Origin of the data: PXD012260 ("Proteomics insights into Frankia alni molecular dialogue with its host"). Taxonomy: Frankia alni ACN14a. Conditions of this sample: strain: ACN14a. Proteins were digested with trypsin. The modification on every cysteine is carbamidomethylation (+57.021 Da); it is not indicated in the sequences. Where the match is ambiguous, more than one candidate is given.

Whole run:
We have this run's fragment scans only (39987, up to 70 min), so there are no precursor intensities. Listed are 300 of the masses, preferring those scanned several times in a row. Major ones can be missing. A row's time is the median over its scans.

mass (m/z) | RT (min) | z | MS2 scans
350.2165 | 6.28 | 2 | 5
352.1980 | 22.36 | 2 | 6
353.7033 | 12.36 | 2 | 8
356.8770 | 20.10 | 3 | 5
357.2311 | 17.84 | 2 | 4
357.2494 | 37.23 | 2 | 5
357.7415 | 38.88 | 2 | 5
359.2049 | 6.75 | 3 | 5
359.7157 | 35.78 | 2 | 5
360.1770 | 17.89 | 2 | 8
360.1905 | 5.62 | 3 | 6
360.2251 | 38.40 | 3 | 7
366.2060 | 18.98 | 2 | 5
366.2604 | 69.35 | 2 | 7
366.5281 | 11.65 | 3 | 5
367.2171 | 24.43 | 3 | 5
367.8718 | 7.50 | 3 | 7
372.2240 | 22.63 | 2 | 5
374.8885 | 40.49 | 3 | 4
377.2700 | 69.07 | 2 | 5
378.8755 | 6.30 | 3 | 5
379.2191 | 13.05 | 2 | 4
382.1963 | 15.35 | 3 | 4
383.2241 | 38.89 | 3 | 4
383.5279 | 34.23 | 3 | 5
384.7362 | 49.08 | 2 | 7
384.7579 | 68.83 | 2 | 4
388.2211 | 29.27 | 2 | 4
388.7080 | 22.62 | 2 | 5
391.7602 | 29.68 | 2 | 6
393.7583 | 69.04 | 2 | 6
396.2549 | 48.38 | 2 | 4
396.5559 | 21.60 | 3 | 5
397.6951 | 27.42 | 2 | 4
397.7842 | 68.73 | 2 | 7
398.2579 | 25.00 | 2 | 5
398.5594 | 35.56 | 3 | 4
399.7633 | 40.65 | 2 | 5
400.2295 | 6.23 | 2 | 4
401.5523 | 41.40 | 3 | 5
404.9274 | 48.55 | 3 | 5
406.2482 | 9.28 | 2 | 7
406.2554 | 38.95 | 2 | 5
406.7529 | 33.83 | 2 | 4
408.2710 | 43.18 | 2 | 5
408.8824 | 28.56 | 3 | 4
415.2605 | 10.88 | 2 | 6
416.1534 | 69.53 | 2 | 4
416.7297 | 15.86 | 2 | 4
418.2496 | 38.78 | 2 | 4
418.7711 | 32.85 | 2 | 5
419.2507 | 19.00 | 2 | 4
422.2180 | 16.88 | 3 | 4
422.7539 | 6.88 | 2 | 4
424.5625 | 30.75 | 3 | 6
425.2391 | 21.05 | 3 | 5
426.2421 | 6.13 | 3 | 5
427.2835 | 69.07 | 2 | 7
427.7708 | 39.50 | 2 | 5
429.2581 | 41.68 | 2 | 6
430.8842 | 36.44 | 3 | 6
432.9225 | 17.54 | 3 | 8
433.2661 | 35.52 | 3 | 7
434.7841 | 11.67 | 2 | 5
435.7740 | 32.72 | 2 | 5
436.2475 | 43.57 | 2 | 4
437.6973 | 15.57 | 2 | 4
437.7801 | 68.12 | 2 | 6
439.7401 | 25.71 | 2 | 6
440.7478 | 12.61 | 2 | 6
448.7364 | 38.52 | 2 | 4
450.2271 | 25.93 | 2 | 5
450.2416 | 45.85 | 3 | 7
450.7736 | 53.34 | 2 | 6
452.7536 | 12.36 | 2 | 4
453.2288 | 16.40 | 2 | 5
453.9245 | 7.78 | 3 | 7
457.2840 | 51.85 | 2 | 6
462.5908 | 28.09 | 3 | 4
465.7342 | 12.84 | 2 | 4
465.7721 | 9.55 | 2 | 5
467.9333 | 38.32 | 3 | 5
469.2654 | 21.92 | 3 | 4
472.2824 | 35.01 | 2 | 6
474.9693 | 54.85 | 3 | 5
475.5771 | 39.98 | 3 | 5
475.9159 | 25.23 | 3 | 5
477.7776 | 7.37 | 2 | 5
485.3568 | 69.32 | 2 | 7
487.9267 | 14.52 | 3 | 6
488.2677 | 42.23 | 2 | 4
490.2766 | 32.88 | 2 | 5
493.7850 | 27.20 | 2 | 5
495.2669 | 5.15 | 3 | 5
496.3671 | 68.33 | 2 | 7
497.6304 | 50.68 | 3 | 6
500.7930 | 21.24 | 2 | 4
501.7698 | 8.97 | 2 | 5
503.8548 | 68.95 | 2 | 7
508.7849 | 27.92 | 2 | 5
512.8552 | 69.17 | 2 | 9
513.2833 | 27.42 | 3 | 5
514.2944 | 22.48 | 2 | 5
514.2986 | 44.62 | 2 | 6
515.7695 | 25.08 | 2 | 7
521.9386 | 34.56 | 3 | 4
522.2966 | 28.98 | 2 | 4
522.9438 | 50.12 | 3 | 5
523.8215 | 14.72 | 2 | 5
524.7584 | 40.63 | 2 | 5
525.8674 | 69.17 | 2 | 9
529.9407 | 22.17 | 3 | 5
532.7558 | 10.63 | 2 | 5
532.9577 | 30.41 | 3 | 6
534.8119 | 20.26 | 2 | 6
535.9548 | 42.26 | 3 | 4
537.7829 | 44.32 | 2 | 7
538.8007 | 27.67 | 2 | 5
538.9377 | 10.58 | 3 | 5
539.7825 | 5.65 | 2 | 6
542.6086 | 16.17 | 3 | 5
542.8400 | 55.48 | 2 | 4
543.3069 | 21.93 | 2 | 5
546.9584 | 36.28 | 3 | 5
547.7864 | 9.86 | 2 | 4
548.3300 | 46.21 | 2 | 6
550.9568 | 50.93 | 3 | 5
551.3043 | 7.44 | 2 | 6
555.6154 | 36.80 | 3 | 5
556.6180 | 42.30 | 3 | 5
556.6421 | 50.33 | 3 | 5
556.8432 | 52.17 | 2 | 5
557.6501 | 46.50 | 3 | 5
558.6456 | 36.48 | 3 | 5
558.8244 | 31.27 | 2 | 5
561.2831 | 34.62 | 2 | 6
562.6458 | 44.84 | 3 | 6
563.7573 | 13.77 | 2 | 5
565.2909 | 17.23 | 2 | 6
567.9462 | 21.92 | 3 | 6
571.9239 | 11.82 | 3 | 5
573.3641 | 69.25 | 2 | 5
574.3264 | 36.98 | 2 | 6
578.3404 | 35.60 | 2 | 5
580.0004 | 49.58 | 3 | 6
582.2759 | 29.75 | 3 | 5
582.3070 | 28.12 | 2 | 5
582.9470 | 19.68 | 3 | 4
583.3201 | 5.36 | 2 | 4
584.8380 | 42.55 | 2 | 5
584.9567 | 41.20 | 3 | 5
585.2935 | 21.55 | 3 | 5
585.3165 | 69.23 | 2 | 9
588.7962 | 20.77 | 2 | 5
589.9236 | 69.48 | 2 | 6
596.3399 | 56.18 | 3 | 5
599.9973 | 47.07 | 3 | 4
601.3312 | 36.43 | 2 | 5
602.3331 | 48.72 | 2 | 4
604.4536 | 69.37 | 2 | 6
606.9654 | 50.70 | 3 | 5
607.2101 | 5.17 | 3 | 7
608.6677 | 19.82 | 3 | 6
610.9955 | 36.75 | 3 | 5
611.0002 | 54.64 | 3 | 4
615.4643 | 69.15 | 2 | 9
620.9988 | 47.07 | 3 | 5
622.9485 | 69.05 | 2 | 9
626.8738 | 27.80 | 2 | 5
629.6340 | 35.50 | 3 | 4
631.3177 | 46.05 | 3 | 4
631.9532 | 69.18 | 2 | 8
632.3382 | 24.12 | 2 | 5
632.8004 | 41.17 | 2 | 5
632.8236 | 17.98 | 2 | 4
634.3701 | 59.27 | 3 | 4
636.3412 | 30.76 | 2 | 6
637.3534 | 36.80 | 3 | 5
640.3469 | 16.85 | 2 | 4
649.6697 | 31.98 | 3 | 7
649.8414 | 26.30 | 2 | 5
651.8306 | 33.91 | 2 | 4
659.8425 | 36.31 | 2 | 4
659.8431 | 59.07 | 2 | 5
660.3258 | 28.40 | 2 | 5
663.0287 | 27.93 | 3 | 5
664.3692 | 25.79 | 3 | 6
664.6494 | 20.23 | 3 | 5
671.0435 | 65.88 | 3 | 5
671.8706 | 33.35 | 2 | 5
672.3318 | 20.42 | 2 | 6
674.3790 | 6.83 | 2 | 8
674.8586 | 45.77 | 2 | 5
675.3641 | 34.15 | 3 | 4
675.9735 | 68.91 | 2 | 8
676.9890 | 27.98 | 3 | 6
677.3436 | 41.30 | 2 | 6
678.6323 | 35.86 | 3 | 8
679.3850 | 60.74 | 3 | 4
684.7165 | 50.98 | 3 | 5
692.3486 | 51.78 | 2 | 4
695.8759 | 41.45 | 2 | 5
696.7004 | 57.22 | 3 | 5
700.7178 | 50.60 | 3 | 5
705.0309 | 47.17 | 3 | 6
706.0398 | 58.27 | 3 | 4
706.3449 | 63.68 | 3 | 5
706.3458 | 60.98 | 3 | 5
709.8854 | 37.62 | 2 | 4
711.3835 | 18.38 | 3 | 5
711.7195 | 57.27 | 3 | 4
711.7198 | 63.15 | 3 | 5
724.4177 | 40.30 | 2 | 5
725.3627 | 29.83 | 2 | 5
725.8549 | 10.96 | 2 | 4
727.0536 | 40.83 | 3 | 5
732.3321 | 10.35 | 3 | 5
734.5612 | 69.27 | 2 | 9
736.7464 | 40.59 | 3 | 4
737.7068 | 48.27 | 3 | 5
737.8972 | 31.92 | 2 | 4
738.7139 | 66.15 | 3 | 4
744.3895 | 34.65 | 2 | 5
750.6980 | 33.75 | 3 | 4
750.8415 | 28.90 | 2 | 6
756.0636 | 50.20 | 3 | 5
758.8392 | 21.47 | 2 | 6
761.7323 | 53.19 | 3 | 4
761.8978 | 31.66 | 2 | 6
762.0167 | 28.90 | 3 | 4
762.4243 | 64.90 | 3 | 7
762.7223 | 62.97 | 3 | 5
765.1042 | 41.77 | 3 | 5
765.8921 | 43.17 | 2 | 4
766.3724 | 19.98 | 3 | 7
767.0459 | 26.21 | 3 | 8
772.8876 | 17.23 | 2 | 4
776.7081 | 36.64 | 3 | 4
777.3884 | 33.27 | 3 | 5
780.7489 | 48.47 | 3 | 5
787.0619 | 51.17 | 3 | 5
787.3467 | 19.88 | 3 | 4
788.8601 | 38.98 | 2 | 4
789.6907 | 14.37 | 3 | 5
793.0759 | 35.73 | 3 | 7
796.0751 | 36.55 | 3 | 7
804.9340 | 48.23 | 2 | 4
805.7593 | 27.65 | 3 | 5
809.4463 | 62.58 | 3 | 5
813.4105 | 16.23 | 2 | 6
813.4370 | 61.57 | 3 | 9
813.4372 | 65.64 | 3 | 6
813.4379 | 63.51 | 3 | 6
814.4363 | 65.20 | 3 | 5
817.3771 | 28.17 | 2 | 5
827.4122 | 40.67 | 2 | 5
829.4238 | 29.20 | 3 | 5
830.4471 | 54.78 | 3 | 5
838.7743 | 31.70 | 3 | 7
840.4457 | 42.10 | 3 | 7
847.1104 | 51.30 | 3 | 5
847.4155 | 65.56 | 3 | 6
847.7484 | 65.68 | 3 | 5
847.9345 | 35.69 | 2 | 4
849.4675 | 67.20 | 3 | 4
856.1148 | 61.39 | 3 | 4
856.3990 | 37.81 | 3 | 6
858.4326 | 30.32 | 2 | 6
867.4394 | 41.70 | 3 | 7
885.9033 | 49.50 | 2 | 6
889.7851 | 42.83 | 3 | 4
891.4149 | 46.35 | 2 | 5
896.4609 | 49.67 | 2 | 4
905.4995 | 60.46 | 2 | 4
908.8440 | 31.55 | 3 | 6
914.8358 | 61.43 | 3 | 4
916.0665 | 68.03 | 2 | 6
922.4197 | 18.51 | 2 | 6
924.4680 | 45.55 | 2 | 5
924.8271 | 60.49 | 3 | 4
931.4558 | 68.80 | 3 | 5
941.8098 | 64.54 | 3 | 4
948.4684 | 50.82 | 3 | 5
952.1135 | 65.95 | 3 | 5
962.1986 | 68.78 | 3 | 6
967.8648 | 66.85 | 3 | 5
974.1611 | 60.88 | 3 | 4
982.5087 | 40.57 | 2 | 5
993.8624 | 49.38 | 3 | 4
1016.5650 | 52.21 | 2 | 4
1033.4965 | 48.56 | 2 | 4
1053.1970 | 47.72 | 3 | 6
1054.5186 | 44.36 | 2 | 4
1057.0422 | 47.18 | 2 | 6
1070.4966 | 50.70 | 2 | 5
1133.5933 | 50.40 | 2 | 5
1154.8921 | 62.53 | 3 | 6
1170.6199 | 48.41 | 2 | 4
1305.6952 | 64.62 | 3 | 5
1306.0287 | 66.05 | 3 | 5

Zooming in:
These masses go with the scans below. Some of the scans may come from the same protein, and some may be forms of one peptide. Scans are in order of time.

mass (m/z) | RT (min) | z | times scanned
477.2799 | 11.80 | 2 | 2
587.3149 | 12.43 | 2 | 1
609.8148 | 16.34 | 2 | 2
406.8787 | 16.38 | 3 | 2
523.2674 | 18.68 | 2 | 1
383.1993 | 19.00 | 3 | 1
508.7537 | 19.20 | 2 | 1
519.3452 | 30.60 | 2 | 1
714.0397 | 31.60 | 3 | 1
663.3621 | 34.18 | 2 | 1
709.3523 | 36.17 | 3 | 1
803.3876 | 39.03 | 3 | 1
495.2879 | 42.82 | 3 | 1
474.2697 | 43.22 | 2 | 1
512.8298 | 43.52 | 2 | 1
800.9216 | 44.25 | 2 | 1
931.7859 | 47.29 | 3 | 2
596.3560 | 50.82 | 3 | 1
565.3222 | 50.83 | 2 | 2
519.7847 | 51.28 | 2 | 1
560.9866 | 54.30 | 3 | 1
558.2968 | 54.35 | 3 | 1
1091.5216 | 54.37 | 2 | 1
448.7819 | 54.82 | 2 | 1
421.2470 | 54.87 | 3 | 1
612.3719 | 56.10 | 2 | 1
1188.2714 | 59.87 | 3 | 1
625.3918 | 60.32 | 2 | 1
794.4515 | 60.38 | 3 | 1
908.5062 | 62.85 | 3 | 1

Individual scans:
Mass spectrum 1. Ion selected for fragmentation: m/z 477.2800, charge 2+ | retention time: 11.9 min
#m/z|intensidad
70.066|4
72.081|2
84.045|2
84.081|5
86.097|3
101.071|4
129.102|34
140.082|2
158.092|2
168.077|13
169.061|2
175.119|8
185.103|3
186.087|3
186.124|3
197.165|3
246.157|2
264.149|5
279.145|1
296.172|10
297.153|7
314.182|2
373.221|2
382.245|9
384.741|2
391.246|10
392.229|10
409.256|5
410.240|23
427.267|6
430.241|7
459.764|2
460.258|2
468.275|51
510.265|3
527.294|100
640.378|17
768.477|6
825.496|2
Candidate: QGKLPGPTR
Estimated confidence: 0.99
Peak annotations: y1 (175.119), y3 (373.221), y4 (430.241), y5 (527.294), y5^2 (264.149), y6 (640.378), y7 (768.477), y7^2 (384.741), y8 (825.496), b2 (186.087), b3 (314.182), b4 (427.267), y5-17 (510.265), b2-18 (168.077), b2-17 (169.061), b3-18 (296.172), b3-17 (297.153), b4-18 (409.256), b4-17 (410.240), a1 (101.071), a2 (158.092), precursor-18^2 (468.275), internal GK (186.124), imm. P (70.066), imm. Q-17 (84.045), imm. K-17 (84.081), imm. L/I (86.097)

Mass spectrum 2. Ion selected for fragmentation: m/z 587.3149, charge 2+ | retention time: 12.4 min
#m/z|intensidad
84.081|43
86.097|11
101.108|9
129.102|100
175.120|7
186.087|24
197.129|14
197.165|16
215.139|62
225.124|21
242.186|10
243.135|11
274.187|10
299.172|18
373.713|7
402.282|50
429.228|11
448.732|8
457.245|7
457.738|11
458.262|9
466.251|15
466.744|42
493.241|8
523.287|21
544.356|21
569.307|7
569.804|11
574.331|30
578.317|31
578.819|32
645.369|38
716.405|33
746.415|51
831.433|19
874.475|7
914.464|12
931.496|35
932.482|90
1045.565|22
Candidate: ELGQTAGDVRK
Estimated confidence: 0.99
Peak annotations: y3 (402.282), y5 (574.331), y6 (645.369), y7 (746.415), y7^2 (373.713), y8 (874.475), y9 (931.496), y9^2 (466.251), b2 (243.135), y1-18 (129.102), y8-17^2 (429.228), y9-17 (914.464), y9-18^2 (457.245), y9-17^2 (457.738), b2-18 (225.124), a2 (215.139), internal GQ (186.087), internal LGQ (299.172), imm. K-17 (84.081), imm. L/I (86.097), imm. K (101.108)
Likely interfering peptide: KITDGDKLAGR, charge 2, m/z 587.33; its peaks: y1 (175.120), b2 (242.186), b4 (458.262), y5 (544.356), y7 (716.405), y8 (831.433), y9 (932.482), y10 (1045.565)

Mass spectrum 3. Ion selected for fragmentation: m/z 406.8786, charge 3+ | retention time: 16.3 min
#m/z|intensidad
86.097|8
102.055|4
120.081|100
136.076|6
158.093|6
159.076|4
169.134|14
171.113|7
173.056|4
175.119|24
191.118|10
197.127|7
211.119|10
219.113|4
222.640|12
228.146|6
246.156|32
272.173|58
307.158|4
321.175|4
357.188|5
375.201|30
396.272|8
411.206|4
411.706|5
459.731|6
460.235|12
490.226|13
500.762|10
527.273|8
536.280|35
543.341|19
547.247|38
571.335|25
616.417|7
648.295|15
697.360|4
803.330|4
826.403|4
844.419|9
Candidate: FARPVTGDEAR
Estimated confidence: 0.99
Peak annotations: y1 (175.119), y2 (246.156), y3 (375.201), y4 (490.226), y5 (547.247), y6 (648.295), y9^2 (500.762), y10^2 (536.280), b2 (219.113), b5 (571.335), y1-17 (158.093), y2-18 (228.146), y3-18 (357.188), y8-18 (826.403), y10-18^2 (527.273), a2 (191.118), a5 (543.341), internal TG (159.076), internal PV-28 (169.134), internal GD (173.056), internal PV (197.127), imm. E (102.055), imm. F (120.081)

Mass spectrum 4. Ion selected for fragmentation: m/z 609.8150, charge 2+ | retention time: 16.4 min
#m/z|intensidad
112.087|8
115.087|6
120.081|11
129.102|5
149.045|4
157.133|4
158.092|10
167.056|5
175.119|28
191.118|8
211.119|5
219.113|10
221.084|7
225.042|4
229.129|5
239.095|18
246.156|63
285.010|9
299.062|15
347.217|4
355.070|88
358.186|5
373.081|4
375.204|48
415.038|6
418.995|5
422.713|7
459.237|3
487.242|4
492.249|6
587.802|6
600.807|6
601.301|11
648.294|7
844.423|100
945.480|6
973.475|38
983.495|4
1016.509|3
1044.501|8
Same neutral mass as scan 3, in a different charge state and at about the same time. The peaks in common include scan 3's b2, y1, y2, y3 and y6.
Candidate: FARPVTGDEAR
Estimated confidence: 0.99
Peak annotations: y1 (175.119), y2 (246.156), y3 (375.204), y6 (648.294), b2 (219.113), b8 (844.423), b8^2 (422.713), b9 (973.475), b9^2 (487.242), b10 (1044.501), y1-17 (158.092), y2-17 (229.129), y9-17 (983.495), y9-17^2 (492.249), b3-17 (358.186), a2 (191.118), a3 (347.217), a9 (945.480), a10 (1016.509), precursor-18^2 (600.807), precursor-17^2 (601.301), imm. R-17 (112.087), imm. F (120.081)

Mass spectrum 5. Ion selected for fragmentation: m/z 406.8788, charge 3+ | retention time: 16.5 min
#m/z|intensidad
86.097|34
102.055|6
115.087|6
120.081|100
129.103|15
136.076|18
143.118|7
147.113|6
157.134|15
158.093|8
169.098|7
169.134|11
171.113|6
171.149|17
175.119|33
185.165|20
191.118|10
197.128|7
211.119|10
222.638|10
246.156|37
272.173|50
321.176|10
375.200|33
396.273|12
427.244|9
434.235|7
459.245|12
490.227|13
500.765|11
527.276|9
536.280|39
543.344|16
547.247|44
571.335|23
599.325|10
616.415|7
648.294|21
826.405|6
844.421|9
Same precursor as scan 3 and at about the same time. The peaks in common include scan 3's y1, y2, y3, y4, y5, y6, y9^2 and y10^2.
Candidate: FARPVTGDEAR
Estimated confidence: 0.99
Peak annotations: y1 (175.119), y2 (246.156), y3 (375.200), y4 (490.227), y5 (547.247), y6 (648.294), y9^2 (500.765), y10^2 (536.280), b5 (571.335), y1-17 (158.093), y10-18^2 (527.276), a2 (191.118), a5 (543.344), internal PV-28 (169.134), internal PV (197.128), imm. E (102.055), imm. F (120.081)

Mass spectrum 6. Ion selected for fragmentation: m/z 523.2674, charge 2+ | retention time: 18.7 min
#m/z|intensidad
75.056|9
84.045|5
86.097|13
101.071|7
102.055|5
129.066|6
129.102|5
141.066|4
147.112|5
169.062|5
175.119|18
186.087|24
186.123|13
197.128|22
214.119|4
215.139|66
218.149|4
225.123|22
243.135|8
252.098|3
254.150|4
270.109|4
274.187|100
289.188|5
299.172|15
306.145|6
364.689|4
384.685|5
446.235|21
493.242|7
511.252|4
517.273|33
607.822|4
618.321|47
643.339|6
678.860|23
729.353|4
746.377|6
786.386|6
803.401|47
Against scan 2, this peptide measures about 128.10 Da lighter. The peaks in common include scan 2's b2. Shifted by that mass: scan 2's y3 to 274.187 (y2 here), y5 to 446.235 (y4 here), y6 to 517.273 (y5 here), y7 to 618.321 (y6 here), y8 to 746.377 (y7 here).
Candidate: ELGQTAGDVR
Estimated confidence: 0.99
Peak annotations: y1 (175.119), y2 (274.187), y4 (446.235), y5 (517.273), y6 (618.321), y7 (746.377), y8 (803.401), b2 (243.135), y7-17 (729.353), y7-18^2 (364.689), b2-18 (225.123), b5-18 (511.252), a1 (102.055), a2 (215.139), internal AG (129.066), internal GQ (186.087), internal LGQ (299.172), imm. E-18 (84.045), imm. L/I (86.097), imm. Q (101.071)

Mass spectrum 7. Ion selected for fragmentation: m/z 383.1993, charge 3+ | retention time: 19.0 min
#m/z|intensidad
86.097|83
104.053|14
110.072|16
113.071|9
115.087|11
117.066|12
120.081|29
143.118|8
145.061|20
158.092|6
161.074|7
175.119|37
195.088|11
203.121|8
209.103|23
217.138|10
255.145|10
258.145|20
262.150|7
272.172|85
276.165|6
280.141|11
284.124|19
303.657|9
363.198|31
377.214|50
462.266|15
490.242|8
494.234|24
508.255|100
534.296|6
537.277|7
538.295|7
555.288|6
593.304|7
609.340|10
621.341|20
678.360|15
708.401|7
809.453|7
Candidate: AHAVDVPADPR
Estimated confidence: 0.99
Peak annotations: y1 (175.119), y2 (272.172), y5 (555.288), b2 (209.103), b3 (280.141), b5 (494.234), b6 (593.304), y1-17 (158.092), y2-17 (255.145), y5-18 (537.277), internal PAD (284.124), imm. H (110.072)
Likely interfering peptide: SGLMTTR, charge 2, m/z 383.20; its peaks: b2 (145.061), b3 (258.145), y2 (276.165), y3 (377.214), y4 (508.255), y5 (621.341), y6 (678.360)

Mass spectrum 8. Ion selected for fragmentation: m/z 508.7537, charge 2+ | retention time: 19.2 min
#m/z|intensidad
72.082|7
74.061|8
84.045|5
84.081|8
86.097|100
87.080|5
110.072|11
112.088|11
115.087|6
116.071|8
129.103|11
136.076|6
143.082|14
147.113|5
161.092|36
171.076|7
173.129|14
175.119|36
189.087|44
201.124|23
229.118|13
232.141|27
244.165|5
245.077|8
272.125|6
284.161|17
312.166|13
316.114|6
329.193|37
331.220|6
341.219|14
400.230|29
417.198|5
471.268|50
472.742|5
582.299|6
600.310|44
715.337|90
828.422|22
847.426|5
Candidate: TSIDEAAPGR
Estimated confidence: 0.99
Peak annotations: y1 (175.119), y2 (232.141), y3 (329.193), y4 (400.230), y5 (471.268), y6 (600.310), y7 (715.337), y8 (828.422), b2 (189.087), b4 (417.198), y3-17 (312.166), y6-18 (582.299), b2-18 (171.076), b3-18 (284.161), a1 (74.061), a2 (161.092), internal AA-28 (115.087), internal AA (143.082), internal SI-28 (173.129), internal SI (201.124), internal ID (229.118), internal DE (245.077), internal EAA (272.125), internal DEA (316.114), imm. E-18 (84.045), imm. L/I (86.097), imm. R-17 (112.088)

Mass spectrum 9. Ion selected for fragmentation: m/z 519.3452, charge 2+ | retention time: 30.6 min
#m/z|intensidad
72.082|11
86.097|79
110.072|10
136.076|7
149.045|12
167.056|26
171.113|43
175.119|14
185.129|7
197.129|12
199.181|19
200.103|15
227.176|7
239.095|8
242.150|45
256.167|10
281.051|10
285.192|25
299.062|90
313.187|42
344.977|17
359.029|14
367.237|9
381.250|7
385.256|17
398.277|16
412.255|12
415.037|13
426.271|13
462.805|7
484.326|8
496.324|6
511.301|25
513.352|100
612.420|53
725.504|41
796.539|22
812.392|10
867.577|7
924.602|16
Candidate: LGAALVPIRK
Estimated confidence: 0.99
Peak annotations: y4 (513.352), y5 (612.420), y6 (725.504), y7 (796.539), y8 (867.577), y9 (924.602), y9^2 (462.805), b2 (171.113), b3 (242.150), b4 (313.187), b5 (426.271), y4-17 (496.324), a4 (285.192), a5 (398.277), internal AL (185.129), internal VP (197.129), internal GAA (200.103), internal AAL (256.167), internal ALVP (381.250), imm. V (72.082), imm. L/I (86.097)

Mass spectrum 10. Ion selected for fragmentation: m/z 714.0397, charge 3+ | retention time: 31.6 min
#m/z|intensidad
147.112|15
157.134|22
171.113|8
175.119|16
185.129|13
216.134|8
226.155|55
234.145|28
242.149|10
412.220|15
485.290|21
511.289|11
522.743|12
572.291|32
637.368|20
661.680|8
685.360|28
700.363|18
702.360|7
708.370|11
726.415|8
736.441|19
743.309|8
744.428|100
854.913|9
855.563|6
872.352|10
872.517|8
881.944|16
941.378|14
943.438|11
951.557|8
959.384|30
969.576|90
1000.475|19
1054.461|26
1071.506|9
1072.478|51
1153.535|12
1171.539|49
Candidate: GTGFDHQESIVPKPTNVVSK
Estimated confidence: 0.99
Peak annotations: y1 (147.112), y2 (234.145), y7 (744.428), y8 (872.517), y9 (969.576), y9^2 (485.290), b7 (743.309), b8 (872.352), b9 (959.384), b10 (1072.478), b11 (1171.539), b16^2 (854.913), y2-18 (216.134), y7-18 (726.415), y9-18 (951.557), b9-18 (941.378), b10-18 (1054.461), b11-18 (1153.535), precursor-17^3 (708.370), internal PK (226.155), internal PTNV (412.220), internal PTNVV (511.289), internal PKPTNV (637.368)

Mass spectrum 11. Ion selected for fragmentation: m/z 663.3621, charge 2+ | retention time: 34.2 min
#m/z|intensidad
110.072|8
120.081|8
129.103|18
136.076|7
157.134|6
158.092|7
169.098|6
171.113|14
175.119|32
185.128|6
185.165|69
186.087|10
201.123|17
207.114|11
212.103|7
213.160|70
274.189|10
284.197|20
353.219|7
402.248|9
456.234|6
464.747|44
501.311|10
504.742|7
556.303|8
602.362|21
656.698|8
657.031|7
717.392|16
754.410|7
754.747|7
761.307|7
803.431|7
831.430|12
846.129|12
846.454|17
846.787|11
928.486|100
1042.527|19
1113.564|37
Candidate: VLANPNDTVNLR
Estimated confidence: 0.99
Peak annotations: y1 (175.119), y3 (402.248), y4 (501.311), y5 (602.362), y6 (717.392), y7 (831.430), y8 (928.486), y8^2 (464.747), y9 (1042.527), y10 (1113.564), b2 (213.160), b3 (284.197), y1-17 (158.092), y8-17^2 (456.234), a2 (185.165), internal LA-28 (157.134), internal LA (185.128), internal AN (186.087), internal TV (201.123), internal NP (212.103)

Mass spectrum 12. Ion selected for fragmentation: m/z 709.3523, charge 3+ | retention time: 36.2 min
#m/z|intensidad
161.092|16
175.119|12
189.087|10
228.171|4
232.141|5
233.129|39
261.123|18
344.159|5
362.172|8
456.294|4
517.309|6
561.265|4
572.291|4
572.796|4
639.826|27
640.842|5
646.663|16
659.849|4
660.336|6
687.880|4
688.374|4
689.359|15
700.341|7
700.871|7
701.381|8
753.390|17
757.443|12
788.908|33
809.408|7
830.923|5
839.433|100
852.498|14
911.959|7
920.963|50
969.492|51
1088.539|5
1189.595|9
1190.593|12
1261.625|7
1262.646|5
Candidate: TSPYTAQVPTRDYELAGTR
Estimated confidence: 0.99
Peak annotations: y1 (175.119), y5 (517.309), y7 (809.408), y11^2 (639.826), y12^2 (689.359), y13^2 (753.390), y14^2 (788.908), y15^2 (839.433), y16^2 (920.963), y17^2 (969.492), y17^3 (646.663), b2 (189.087), y11-17 (1261.625), y15-17^2 (830.923), y16-18^2 (911.959), a2 (161.092), internal PY-28 (233.129), internal PY (261.123), internal PYT-18 (344.159), internal PYT (362.172), internal PYTAQ (561.265), internal PYTAQV (660.336)

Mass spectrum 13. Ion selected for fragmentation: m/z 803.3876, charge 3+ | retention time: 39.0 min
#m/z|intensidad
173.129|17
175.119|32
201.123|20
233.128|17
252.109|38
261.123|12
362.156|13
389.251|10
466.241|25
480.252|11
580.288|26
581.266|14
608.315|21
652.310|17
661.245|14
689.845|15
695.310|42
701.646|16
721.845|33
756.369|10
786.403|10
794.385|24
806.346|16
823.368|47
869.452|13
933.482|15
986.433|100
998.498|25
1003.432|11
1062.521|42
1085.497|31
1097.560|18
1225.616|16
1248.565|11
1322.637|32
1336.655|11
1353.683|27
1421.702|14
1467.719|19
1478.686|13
Candidate: VTVNGHPLDEPYVYQNDYQR picked at isotope +1
Estimated confidence: 0.99
Peak annotations: y1 (175.119), y3 (466.241), y4 (581.266), y5 (695.310), y6 (823.368), y7 (986.433), y8 (1085.497), y9 (1248.565), b2 (201.123), b6 (608.315), b9 (933.482), b10 (1062.521), b11^2 (580.288), b12 (1322.637), b13 (1421.702), y6-17 (806.346), a2 (173.129), internal PY-28 (233.128), internal PY (261.123)

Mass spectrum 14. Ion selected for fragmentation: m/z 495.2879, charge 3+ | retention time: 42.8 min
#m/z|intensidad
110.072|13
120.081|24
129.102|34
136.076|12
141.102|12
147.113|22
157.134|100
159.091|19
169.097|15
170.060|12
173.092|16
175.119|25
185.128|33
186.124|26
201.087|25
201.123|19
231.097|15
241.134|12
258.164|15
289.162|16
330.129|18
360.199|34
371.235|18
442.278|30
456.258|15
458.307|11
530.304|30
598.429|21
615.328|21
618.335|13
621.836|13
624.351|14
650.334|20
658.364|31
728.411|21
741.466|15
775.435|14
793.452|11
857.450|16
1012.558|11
Candidate: WVTELQEPILKK
Estimated confidence: 0.60
Lower-ranked matches: something else (0.40)
Peak annotations: y1 (147.113), y5 (598.429), y1-18 (129.102), a2 (258.164), imm. W (159.091)

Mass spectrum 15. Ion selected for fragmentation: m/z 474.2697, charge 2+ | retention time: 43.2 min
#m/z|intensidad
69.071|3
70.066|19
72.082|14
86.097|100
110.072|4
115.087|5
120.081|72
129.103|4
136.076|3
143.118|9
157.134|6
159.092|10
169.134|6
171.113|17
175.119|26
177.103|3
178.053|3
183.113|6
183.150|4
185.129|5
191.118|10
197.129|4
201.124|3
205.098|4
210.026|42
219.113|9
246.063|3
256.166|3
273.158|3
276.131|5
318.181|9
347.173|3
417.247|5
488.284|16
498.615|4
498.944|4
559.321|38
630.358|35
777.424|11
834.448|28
Candidate: IGFAAALER
Estimated confidence: 0.50
Lower-ranked matches: LGFAAAIER (0.50)
Peak annotations, assuming the first: y1 (175.119), y3 (417.247), y4 (488.284), y5 (559.321), y6 (630.358), y7 (777.424), y8 (834.448), b2 (171.113), b3 (318.181), a2 (143.118), internal AL-28 (157.134), internal GF-28 (177.103), internal AL (185.129), internal FA-28 (191.118), internal GF (205.098), internal FA (219.113), internal AAL (256.166), internal GFAA (347.173), imm. L/I (86.097), imm. F (120.081)

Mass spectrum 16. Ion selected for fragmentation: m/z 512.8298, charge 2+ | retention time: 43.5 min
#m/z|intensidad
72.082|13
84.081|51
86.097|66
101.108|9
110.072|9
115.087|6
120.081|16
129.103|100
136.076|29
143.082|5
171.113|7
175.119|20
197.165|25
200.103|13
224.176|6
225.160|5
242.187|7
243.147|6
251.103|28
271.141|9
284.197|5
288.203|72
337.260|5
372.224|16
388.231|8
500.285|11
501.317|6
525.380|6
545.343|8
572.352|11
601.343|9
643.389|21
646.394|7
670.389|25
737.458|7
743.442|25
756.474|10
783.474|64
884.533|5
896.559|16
Candidate: KILGLPDLR
Estimated confidence: 0.99
Peak annotations: y1 (175.119), y2 (288.203), y4 (500.285), y6 (670.389), y7 (783.474), y8 (896.559), b2 (242.187), b5 (525.380), b7 (737.458), b2-18 (224.176), b2-17 (225.160), b3-18 (337.260), a1 (101.108), internal LG (171.113), internal ILG (284.197), imm. K-17 (84.081), imm. L/I (86.097)

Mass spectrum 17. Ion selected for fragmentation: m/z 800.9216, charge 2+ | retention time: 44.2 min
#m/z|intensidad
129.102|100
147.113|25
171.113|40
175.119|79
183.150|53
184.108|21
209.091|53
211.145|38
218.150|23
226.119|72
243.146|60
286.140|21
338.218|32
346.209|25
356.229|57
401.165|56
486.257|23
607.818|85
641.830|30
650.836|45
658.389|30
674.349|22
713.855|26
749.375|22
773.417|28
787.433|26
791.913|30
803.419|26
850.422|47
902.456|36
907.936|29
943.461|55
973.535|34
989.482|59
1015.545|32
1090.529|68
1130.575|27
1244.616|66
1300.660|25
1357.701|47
Candidate: no peptide assigned
Seems to contain ions of: NKLNDLEDALQQAK, charge 2, m/z 800.42; its peaks: y1 (147.113), y2 (218.150), b2 (243.146), y3 (346.209), b3 (356.229), y6 (658.389), y7 (773.417), y8 (902.456), y9 (1015.545), y10 (1130.575), y11 (1244.616), y12 (1357.701)

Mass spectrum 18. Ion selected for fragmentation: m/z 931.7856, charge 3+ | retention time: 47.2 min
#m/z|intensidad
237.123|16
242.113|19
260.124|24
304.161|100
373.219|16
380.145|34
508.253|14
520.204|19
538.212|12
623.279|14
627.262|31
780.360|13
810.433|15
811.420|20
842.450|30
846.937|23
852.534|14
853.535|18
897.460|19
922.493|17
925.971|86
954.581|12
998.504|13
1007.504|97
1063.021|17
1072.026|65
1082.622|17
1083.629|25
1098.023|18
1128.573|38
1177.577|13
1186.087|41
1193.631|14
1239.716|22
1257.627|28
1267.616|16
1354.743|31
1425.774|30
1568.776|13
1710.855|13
Candidate: SATYDLEYGTATIEIHADAVRPDER
Estimated confidence: 0.90
Peak annotations: y2 (304.161), y7 (842.450), y14^2 (811.420), y15^2 (846.937), y16^2 (897.460), y17^2 (925.971), y18^2 (1007.504), y19^2 (1072.026), y20^2 (1128.573), y21^2 (1186.087), y22^2 (1267.616), b3 (260.124), b5 (538.212), y18-18^2 (998.504), y19-18^2 (1063.021), y21-17^2 (1177.577), b3-18 (242.113), b5-18 (520.204), internal TYD (380.145)
Likely interfering peptide: LEGHADGVETPLGVLPTR, charge 2, m/z 930.99; its peaks: y3 (373.219), b5 (508.253), b6 (623.279), y8 (852.534), y10 (1082.622)

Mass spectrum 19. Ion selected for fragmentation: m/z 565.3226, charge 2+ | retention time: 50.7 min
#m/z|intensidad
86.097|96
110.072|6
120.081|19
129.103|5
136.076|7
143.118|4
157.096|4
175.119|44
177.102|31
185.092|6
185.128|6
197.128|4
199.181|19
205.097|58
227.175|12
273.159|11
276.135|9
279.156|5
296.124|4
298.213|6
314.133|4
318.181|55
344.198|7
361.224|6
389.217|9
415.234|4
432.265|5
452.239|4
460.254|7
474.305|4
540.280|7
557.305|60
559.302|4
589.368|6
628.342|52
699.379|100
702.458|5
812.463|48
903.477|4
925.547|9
Candidate: GFLLAAPVADR
Estimated confidence: 0.99
Peak annotations: y1 (175.119), y4 (460.254), y5 (557.305), y5^2 (279.156), y6 (628.342), y7 (699.379), y8 (812.463), y9 (925.547), b2 (205.097), b3 (318.181), y5-17 (540.280), a2 (177.102), internal LA (185.128), internal PV (197.128), internal LL-28 (199.181), internal LL (227.175), internal LLA (298.213), imm. L/I (86.097), imm. F (120.081)

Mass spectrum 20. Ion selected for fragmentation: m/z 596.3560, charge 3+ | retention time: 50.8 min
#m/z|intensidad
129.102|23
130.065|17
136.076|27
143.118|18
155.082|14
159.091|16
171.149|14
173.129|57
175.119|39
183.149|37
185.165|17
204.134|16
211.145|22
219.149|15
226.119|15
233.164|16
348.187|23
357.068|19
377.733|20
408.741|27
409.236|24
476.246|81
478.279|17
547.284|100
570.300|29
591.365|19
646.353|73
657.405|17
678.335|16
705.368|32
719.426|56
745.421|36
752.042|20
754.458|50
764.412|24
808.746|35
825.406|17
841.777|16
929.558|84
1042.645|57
Candidate: AAVVHIGAPLLVVAGAGSGK
Estimated confidence: 0.99
Peak annotations: y2 (204.134), y4 (348.187), y6 (476.246), y7 (547.284), y8 (646.353), y9 (745.421), b5 (478.279), b6 (591.365), b8 (719.426), b9^2 (408.741), b10 (929.558), b11 (1042.645), y1-18 (129.102), internal PL-28 (183.149), internal PL (211.145), internal GAP (226.119)

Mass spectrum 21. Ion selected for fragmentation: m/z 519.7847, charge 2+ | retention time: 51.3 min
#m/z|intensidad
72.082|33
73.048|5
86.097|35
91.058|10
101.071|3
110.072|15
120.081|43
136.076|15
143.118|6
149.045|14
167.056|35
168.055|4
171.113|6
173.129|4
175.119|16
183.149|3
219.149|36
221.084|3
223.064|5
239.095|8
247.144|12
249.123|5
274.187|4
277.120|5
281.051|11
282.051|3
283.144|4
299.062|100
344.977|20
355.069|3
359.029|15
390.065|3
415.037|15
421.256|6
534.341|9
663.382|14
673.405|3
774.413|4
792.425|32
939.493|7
Candidate: VFEEIFVR
Estimated confidence: 0.99
Peak annotations: y1 (175.119), y2 (274.187), y3 (421.256), y4 (534.341), y5 (663.382), y6 (792.425), y7 (939.493), b2 (247.144), y6-18 (774.413), a2 (219.149), internal FE-28 (249.123), internal FE (277.120), imm. V (72.082), imm. L/I (86.097), imm. F (120.081)

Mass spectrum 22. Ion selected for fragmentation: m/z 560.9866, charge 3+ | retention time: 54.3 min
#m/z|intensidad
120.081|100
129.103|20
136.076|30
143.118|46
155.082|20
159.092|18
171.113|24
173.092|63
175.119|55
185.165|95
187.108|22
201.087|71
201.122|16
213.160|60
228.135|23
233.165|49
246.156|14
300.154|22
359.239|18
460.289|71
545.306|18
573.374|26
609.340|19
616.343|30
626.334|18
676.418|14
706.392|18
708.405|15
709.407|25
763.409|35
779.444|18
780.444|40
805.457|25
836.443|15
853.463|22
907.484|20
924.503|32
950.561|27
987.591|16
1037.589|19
Candidate: VLLGHADVLFAQLER
Estimated confidence: 0.99
Peak annotations: y1 (175.119), y4 (545.306), y5 (616.343), y6 (763.409), b2 (213.160), b7 (706.392), b8 (805.457), a2 (185.165), imm. F (120.081)
Likely interfering peptide: FIDTGLLANLTGHGVR, charge 3, m/z 561.98; its peaks: y6 (626.334), y8 (853.463), y9 (924.503), y10 (1037.589)

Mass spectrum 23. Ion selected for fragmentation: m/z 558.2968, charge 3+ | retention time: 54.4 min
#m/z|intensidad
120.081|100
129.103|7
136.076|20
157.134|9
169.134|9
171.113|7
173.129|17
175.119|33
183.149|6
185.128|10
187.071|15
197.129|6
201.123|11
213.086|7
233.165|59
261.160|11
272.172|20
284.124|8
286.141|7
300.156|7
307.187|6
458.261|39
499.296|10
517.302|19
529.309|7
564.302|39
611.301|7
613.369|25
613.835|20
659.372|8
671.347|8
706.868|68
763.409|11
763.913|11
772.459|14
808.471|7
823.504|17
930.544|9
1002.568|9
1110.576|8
Candidate: FLGEVPDALVDWRR
Estimated confidence: 0.99
Peak annotations: y1 (175.119), y3 (517.302), y7^2 (458.261), y9^2 (564.302), y10^2 (613.835), y12^2 (706.868), y13^2 (763.409), b2 (261.160), y9-17 (1110.576), a2 (233.165), internal AL-28 (157.134), internal VP-28 (169.134), internal LG (171.113), internal AL (185.128), internal GE (187.071), internal VP (197.129), internal PD (213.086), internal PDA (284.124), internal GEV (286.141), internal LGE (300.156), internal PDALVD (611.301), imm. F (120.081), y13^2 isotope (763.913)

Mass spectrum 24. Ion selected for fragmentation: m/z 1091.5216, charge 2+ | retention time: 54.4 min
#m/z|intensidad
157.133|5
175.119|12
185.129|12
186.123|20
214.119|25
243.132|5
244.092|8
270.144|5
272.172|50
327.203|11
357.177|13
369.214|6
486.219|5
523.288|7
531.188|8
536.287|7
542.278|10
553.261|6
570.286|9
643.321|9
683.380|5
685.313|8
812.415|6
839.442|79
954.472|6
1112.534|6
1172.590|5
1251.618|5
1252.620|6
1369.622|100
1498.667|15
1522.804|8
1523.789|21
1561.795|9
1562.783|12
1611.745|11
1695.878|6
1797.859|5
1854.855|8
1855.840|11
Candidate: NVLGGELEPCGTDPVTGFYR picked at isotope +1
Estimated confidence: 0.99
Peak annotations: y1 (175.119), y4 (542.278), y5 (643.321), y7 (839.442), y8 (954.472), y10 (1112.534), y12 (1369.622), y12^2 (685.313), y13 (1498.667), y14 (1611.745), y17 (1854.855), b2 (214.119), b3 (327.203), b6 (570.286), b7 (683.380), b8 (812.415), b6-17 (553.261), a2 (186.123), internal EL (243.132), internal GGE (244.092), internal LGGE (357.177), internal PCGTD (531.188)

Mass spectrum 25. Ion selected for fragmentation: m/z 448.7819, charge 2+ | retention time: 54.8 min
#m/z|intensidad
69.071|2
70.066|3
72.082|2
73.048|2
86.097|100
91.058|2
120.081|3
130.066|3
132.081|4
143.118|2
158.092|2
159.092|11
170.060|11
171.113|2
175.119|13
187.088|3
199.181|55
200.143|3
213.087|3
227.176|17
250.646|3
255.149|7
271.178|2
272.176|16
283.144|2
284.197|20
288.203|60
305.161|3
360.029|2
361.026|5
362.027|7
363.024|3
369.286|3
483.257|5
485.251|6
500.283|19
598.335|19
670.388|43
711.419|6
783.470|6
Against scan 16, this peptide measures about 128.10 Da lighter. The peaks in common include scan 16's y1, y2, y4, y6 and y7.
Candidate: ILGLPDLR
Estimated confidence: 0.99
Peak annotations: y1 (175.119), y2 (288.203), y4 (500.283), y4^2 (250.646), y6 (670.388), y7 (783.470), b2 (227.176), b3 (284.197), y1-17 (158.092), y2-17 (271.178), y4-17 (483.257), a2 (199.181), internal LG-28 (143.118), internal LG (171.113), internal PD (213.087), imm. P (70.066), imm. L/I (86.097)

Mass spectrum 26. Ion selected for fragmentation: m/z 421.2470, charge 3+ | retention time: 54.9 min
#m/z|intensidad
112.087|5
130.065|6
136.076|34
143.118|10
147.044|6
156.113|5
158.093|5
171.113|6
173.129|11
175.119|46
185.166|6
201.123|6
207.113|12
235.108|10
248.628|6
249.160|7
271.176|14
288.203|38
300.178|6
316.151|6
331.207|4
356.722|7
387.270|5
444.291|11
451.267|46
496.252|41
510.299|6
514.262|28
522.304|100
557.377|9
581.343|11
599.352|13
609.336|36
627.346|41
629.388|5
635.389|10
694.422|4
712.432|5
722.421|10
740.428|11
Candidate: EIRDLLAYLR
Estimated confidence: 0.99
Peak annotations: y1 (175.119), y2 (288.203), y3 (451.267), y4 (522.304), y5 (635.389), y8^2 (510.299), b4 (514.262), b5 (627.346), b6 (740.428), y1-17 (158.093), y2-17 (271.176), b4-18 (496.252), b4-18^2 (248.628), b5-18 (609.336), b6-18 (722.421), a5 (599.352), a6 (712.432), internal AY-28 (207.113), internal AY (235.108), imm. R-17 (112.087), imm. Y (136.076)

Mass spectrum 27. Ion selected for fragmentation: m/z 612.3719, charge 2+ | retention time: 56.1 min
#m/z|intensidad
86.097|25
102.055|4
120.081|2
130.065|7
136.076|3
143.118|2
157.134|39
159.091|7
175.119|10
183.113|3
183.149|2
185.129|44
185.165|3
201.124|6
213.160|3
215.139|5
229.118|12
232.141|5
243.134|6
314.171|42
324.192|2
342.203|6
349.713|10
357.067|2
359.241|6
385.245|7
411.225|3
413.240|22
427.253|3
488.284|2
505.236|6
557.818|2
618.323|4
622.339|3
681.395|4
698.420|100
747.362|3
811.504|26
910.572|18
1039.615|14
Candidate: ALEVIPLEALR
Estimated confidence: 0.99
Peak annotations: y1 (175.119), y3 (359.241), y4 (488.284), y6 (698.420), y6^2 (349.713), y7 (811.504), y8 (910.572), y9 (1039.615), b2 (185.129), b3 (314.171), b4 (413.240), y6-17 (681.395), a2 (157.134), a4 (385.245), internal VI-28 (185.165), internal EV-28 (201.124), internal VI (213.160), internal LE-28 (215.139), internal EV (229.118), internal LE (243.134), internal LEV-18 (324.192), internal LEV (342.203), internal PLEA (411.225), internal LEAL (427.253), imm. L/I (86.097), imm. E (102.055)

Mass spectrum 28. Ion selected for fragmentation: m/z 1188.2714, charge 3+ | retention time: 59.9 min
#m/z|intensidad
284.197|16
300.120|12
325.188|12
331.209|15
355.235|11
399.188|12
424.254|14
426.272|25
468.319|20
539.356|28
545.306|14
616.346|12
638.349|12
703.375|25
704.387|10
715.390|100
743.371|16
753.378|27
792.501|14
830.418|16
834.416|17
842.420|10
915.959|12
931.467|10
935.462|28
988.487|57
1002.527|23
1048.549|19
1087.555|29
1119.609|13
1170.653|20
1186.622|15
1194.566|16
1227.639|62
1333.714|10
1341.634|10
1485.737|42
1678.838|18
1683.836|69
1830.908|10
Candidate: AVLLAAPGVAVVDDPSAGEFPTPSDVVGTDPTWVGR
Estimated confidence: 0.90
Peak annotations: y3 (331.209), y6 (715.390), y7 (830.418), y8 (931.467), y9 (988.487), y10 (1087.555), y11 (1186.622), y14 (1485.737), y14^2 (743.371), y16 (1683.836), y16^2 (842.420), y17 (1830.908), y17^2 (915.959), b3 (284.197), b5 (468.319), b6 (539.356), b9 (792.501), y26-18^2 (1341.634), internal DPS (300.120), internal APGV (325.188), internal PSDV (399.188), internal PGVAV (424.254)

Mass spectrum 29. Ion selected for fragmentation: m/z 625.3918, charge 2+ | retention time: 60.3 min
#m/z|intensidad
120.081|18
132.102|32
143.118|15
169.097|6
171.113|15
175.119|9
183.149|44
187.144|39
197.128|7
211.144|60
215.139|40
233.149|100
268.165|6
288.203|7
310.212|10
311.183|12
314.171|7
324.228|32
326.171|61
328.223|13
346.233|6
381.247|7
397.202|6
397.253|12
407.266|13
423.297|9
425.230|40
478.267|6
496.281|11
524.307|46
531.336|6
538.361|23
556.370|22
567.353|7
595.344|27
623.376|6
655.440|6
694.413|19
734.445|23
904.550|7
Candidate: VAPLDVVPLLTI
Estimated confidence: 0.99
Peak annotations: y1 (132.102), y2 (233.149), y3 (346.233), y5 (556.370), y6 (655.440), b2 (171.113), b3 (268.165), b4 (381.247), b5 (496.281), b6 (595.344), b7 (694.413), b9 (904.550), y2-18 (215.139), y3-18 (328.223), y5-18 (538.361), b5-18 (478.267), a2 (143.118), a6 (567.353), internal AP (169.097), internal PL-28 (183.149), internal VP (197.128), internal PL (211.144), internal VPL (310.212), internal DVV (314.171), internal PLL (324.228), internal PLD (326.171), internal VPLL (423.297), internal PLDVV (524.307)

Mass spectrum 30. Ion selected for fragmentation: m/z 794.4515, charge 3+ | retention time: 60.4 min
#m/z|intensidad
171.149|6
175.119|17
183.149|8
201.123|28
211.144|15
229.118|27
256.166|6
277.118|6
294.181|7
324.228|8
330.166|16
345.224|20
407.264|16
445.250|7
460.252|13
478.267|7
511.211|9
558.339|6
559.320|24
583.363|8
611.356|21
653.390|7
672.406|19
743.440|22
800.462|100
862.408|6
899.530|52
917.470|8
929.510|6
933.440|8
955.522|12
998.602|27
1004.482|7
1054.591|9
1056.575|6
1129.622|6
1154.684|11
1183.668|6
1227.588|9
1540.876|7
Candidate: DITPLLSTPAAFGVVVGALVDVAR
Estimated confidence: 0.99
Peak annotations: y1 (175.119), y3 (345.224), y4 (460.252), y5 (559.320), y6 (672.406), y7 (743.440), y8 (800.462), y9 (899.530), y10 (998.602), y12 (1154.684), y16 (1540.876), b2 (229.118), b3 (330.166), b6 (653.390), a2 (201.123), internal PL-28 (183.149), internal PL (211.144), internal GVV (256.166), internal PLL (324.228)

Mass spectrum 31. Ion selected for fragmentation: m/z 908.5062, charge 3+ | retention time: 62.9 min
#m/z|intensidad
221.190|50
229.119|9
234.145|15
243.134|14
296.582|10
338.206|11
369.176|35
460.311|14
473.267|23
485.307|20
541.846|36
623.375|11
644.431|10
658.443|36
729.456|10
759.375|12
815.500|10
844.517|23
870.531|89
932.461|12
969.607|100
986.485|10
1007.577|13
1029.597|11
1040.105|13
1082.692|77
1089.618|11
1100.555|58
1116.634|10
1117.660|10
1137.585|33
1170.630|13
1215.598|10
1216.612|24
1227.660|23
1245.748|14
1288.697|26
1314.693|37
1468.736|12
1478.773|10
Candidate: no confident match

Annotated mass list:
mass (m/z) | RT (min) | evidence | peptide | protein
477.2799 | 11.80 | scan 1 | QGKLPGPTR | apt
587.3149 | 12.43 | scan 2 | ELGQTAGDVRK | asd
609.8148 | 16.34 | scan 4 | FARPVTGDEAR | asd
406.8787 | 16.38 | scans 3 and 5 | FARPVTGDEAR | asd
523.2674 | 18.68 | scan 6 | ELGQTAGDVR | asd
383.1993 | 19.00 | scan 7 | AHAVDVPADPR | DUF2237 domain-containing protein (Q0RJ66)
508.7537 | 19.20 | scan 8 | TSIDEAAPGR | apt
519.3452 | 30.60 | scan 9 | LGAALVPIRK | apt
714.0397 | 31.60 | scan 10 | GTGFDHQESIVPKPTNVVSK | Signal peptidase I (Q0RDP6)
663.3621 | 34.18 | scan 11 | VLANPNDTVNLR | uvrD
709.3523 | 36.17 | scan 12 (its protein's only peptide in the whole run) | TSPYTAQVPTRDYELAGTR | Uncharacterized protein (Q0RST9) (rests on one peptide)
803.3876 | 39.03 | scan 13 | VTVNGHPLDEPYVYQNDYQR picked at isotope +1 | Signal peptidase I (Q0RDP6)
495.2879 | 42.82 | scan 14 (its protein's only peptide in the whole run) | WVTELQEPILKK (uncertain) | Transcriptional regulator (Q0RJH3), if the peptide is right (rests on one peptide)
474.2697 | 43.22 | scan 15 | IGFAAALER (I or L uncertain) | uvrD
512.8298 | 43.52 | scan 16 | KILGLPDLR | asd
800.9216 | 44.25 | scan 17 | unknown | -
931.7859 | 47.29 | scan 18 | SATYDLEYGTATIEIHADAVRPDER | apt
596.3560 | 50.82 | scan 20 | AAVVHIGAPLLVVAGAGSGK | uvrD
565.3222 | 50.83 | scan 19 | GFLLAAPVADR | apt
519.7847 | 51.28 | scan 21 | VFEEIFVR | uvrD
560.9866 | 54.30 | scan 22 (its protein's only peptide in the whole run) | VLLGHADVLFAQLER | LysR-family transcriptional regulator (Q0RSQ6) (rests on one peptide)
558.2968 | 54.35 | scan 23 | FLGEVPDALVDWRR | uvrD
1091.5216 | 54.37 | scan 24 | NVLGGELEPCGTDPVTGFYR picked at isotope +1 | DUF2237 domain-containing protein (Q0RJ66)
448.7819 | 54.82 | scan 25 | ILGLPDLR | asd
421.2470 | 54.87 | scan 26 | EIRDLLAYLR | uvrD
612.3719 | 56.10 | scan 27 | ALEVIPLEALR | DUF2237 domain-containing protein (Q0RJ66)
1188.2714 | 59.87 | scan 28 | AVLLAAPGVAVVDDPSAGEFPTPSDVVGTDPTWVGR | asd
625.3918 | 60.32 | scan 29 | VAPLDVVPLLTI | apt
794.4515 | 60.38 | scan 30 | DITPLLSTPAAFGVVVGALVDVAR | apt
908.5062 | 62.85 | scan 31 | unknown | -

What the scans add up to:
- Scans 1, 8, 9, 18, 19, 29 and 30: 7 peptides of Adenine phosphoribosyltransferase (apt, Q0RNU1). These scans cover residues 2-11, 41-64, 78-132 and 178-189 of its 189 residues.
- Scans 2, 3, 4, 5, 6, 16, 25 and 28: 6 peptides of Aspartate-semialdehyde dehydrogenase (asd, Q0RT25). These scans cover residues 175-185, 228-236 and 258-304 of its 352 residues.
- Scans 7, 24 and 27: 3 peptides of DUF2237 domain-containing protein (FRAAL3804, Q0RJ66). These scans cover residues 4-23 and 104-125 of its 128 residues.
- Scans 10 and 13: 2 peptides of Signal peptidase I (FRAAL5788, Q0RDP6). These scans cover residues 200-219 and 259-278 of its 414 residues.
- Scans 11, 15, 20, 21, 23 and 26: 6 peptides of ATP-dependent DNA helicase (uvrD, Q0RRK4). These scans cover residues 63-82, 443-450, 468-489, 516-524 and 712-725 of its 847 residues.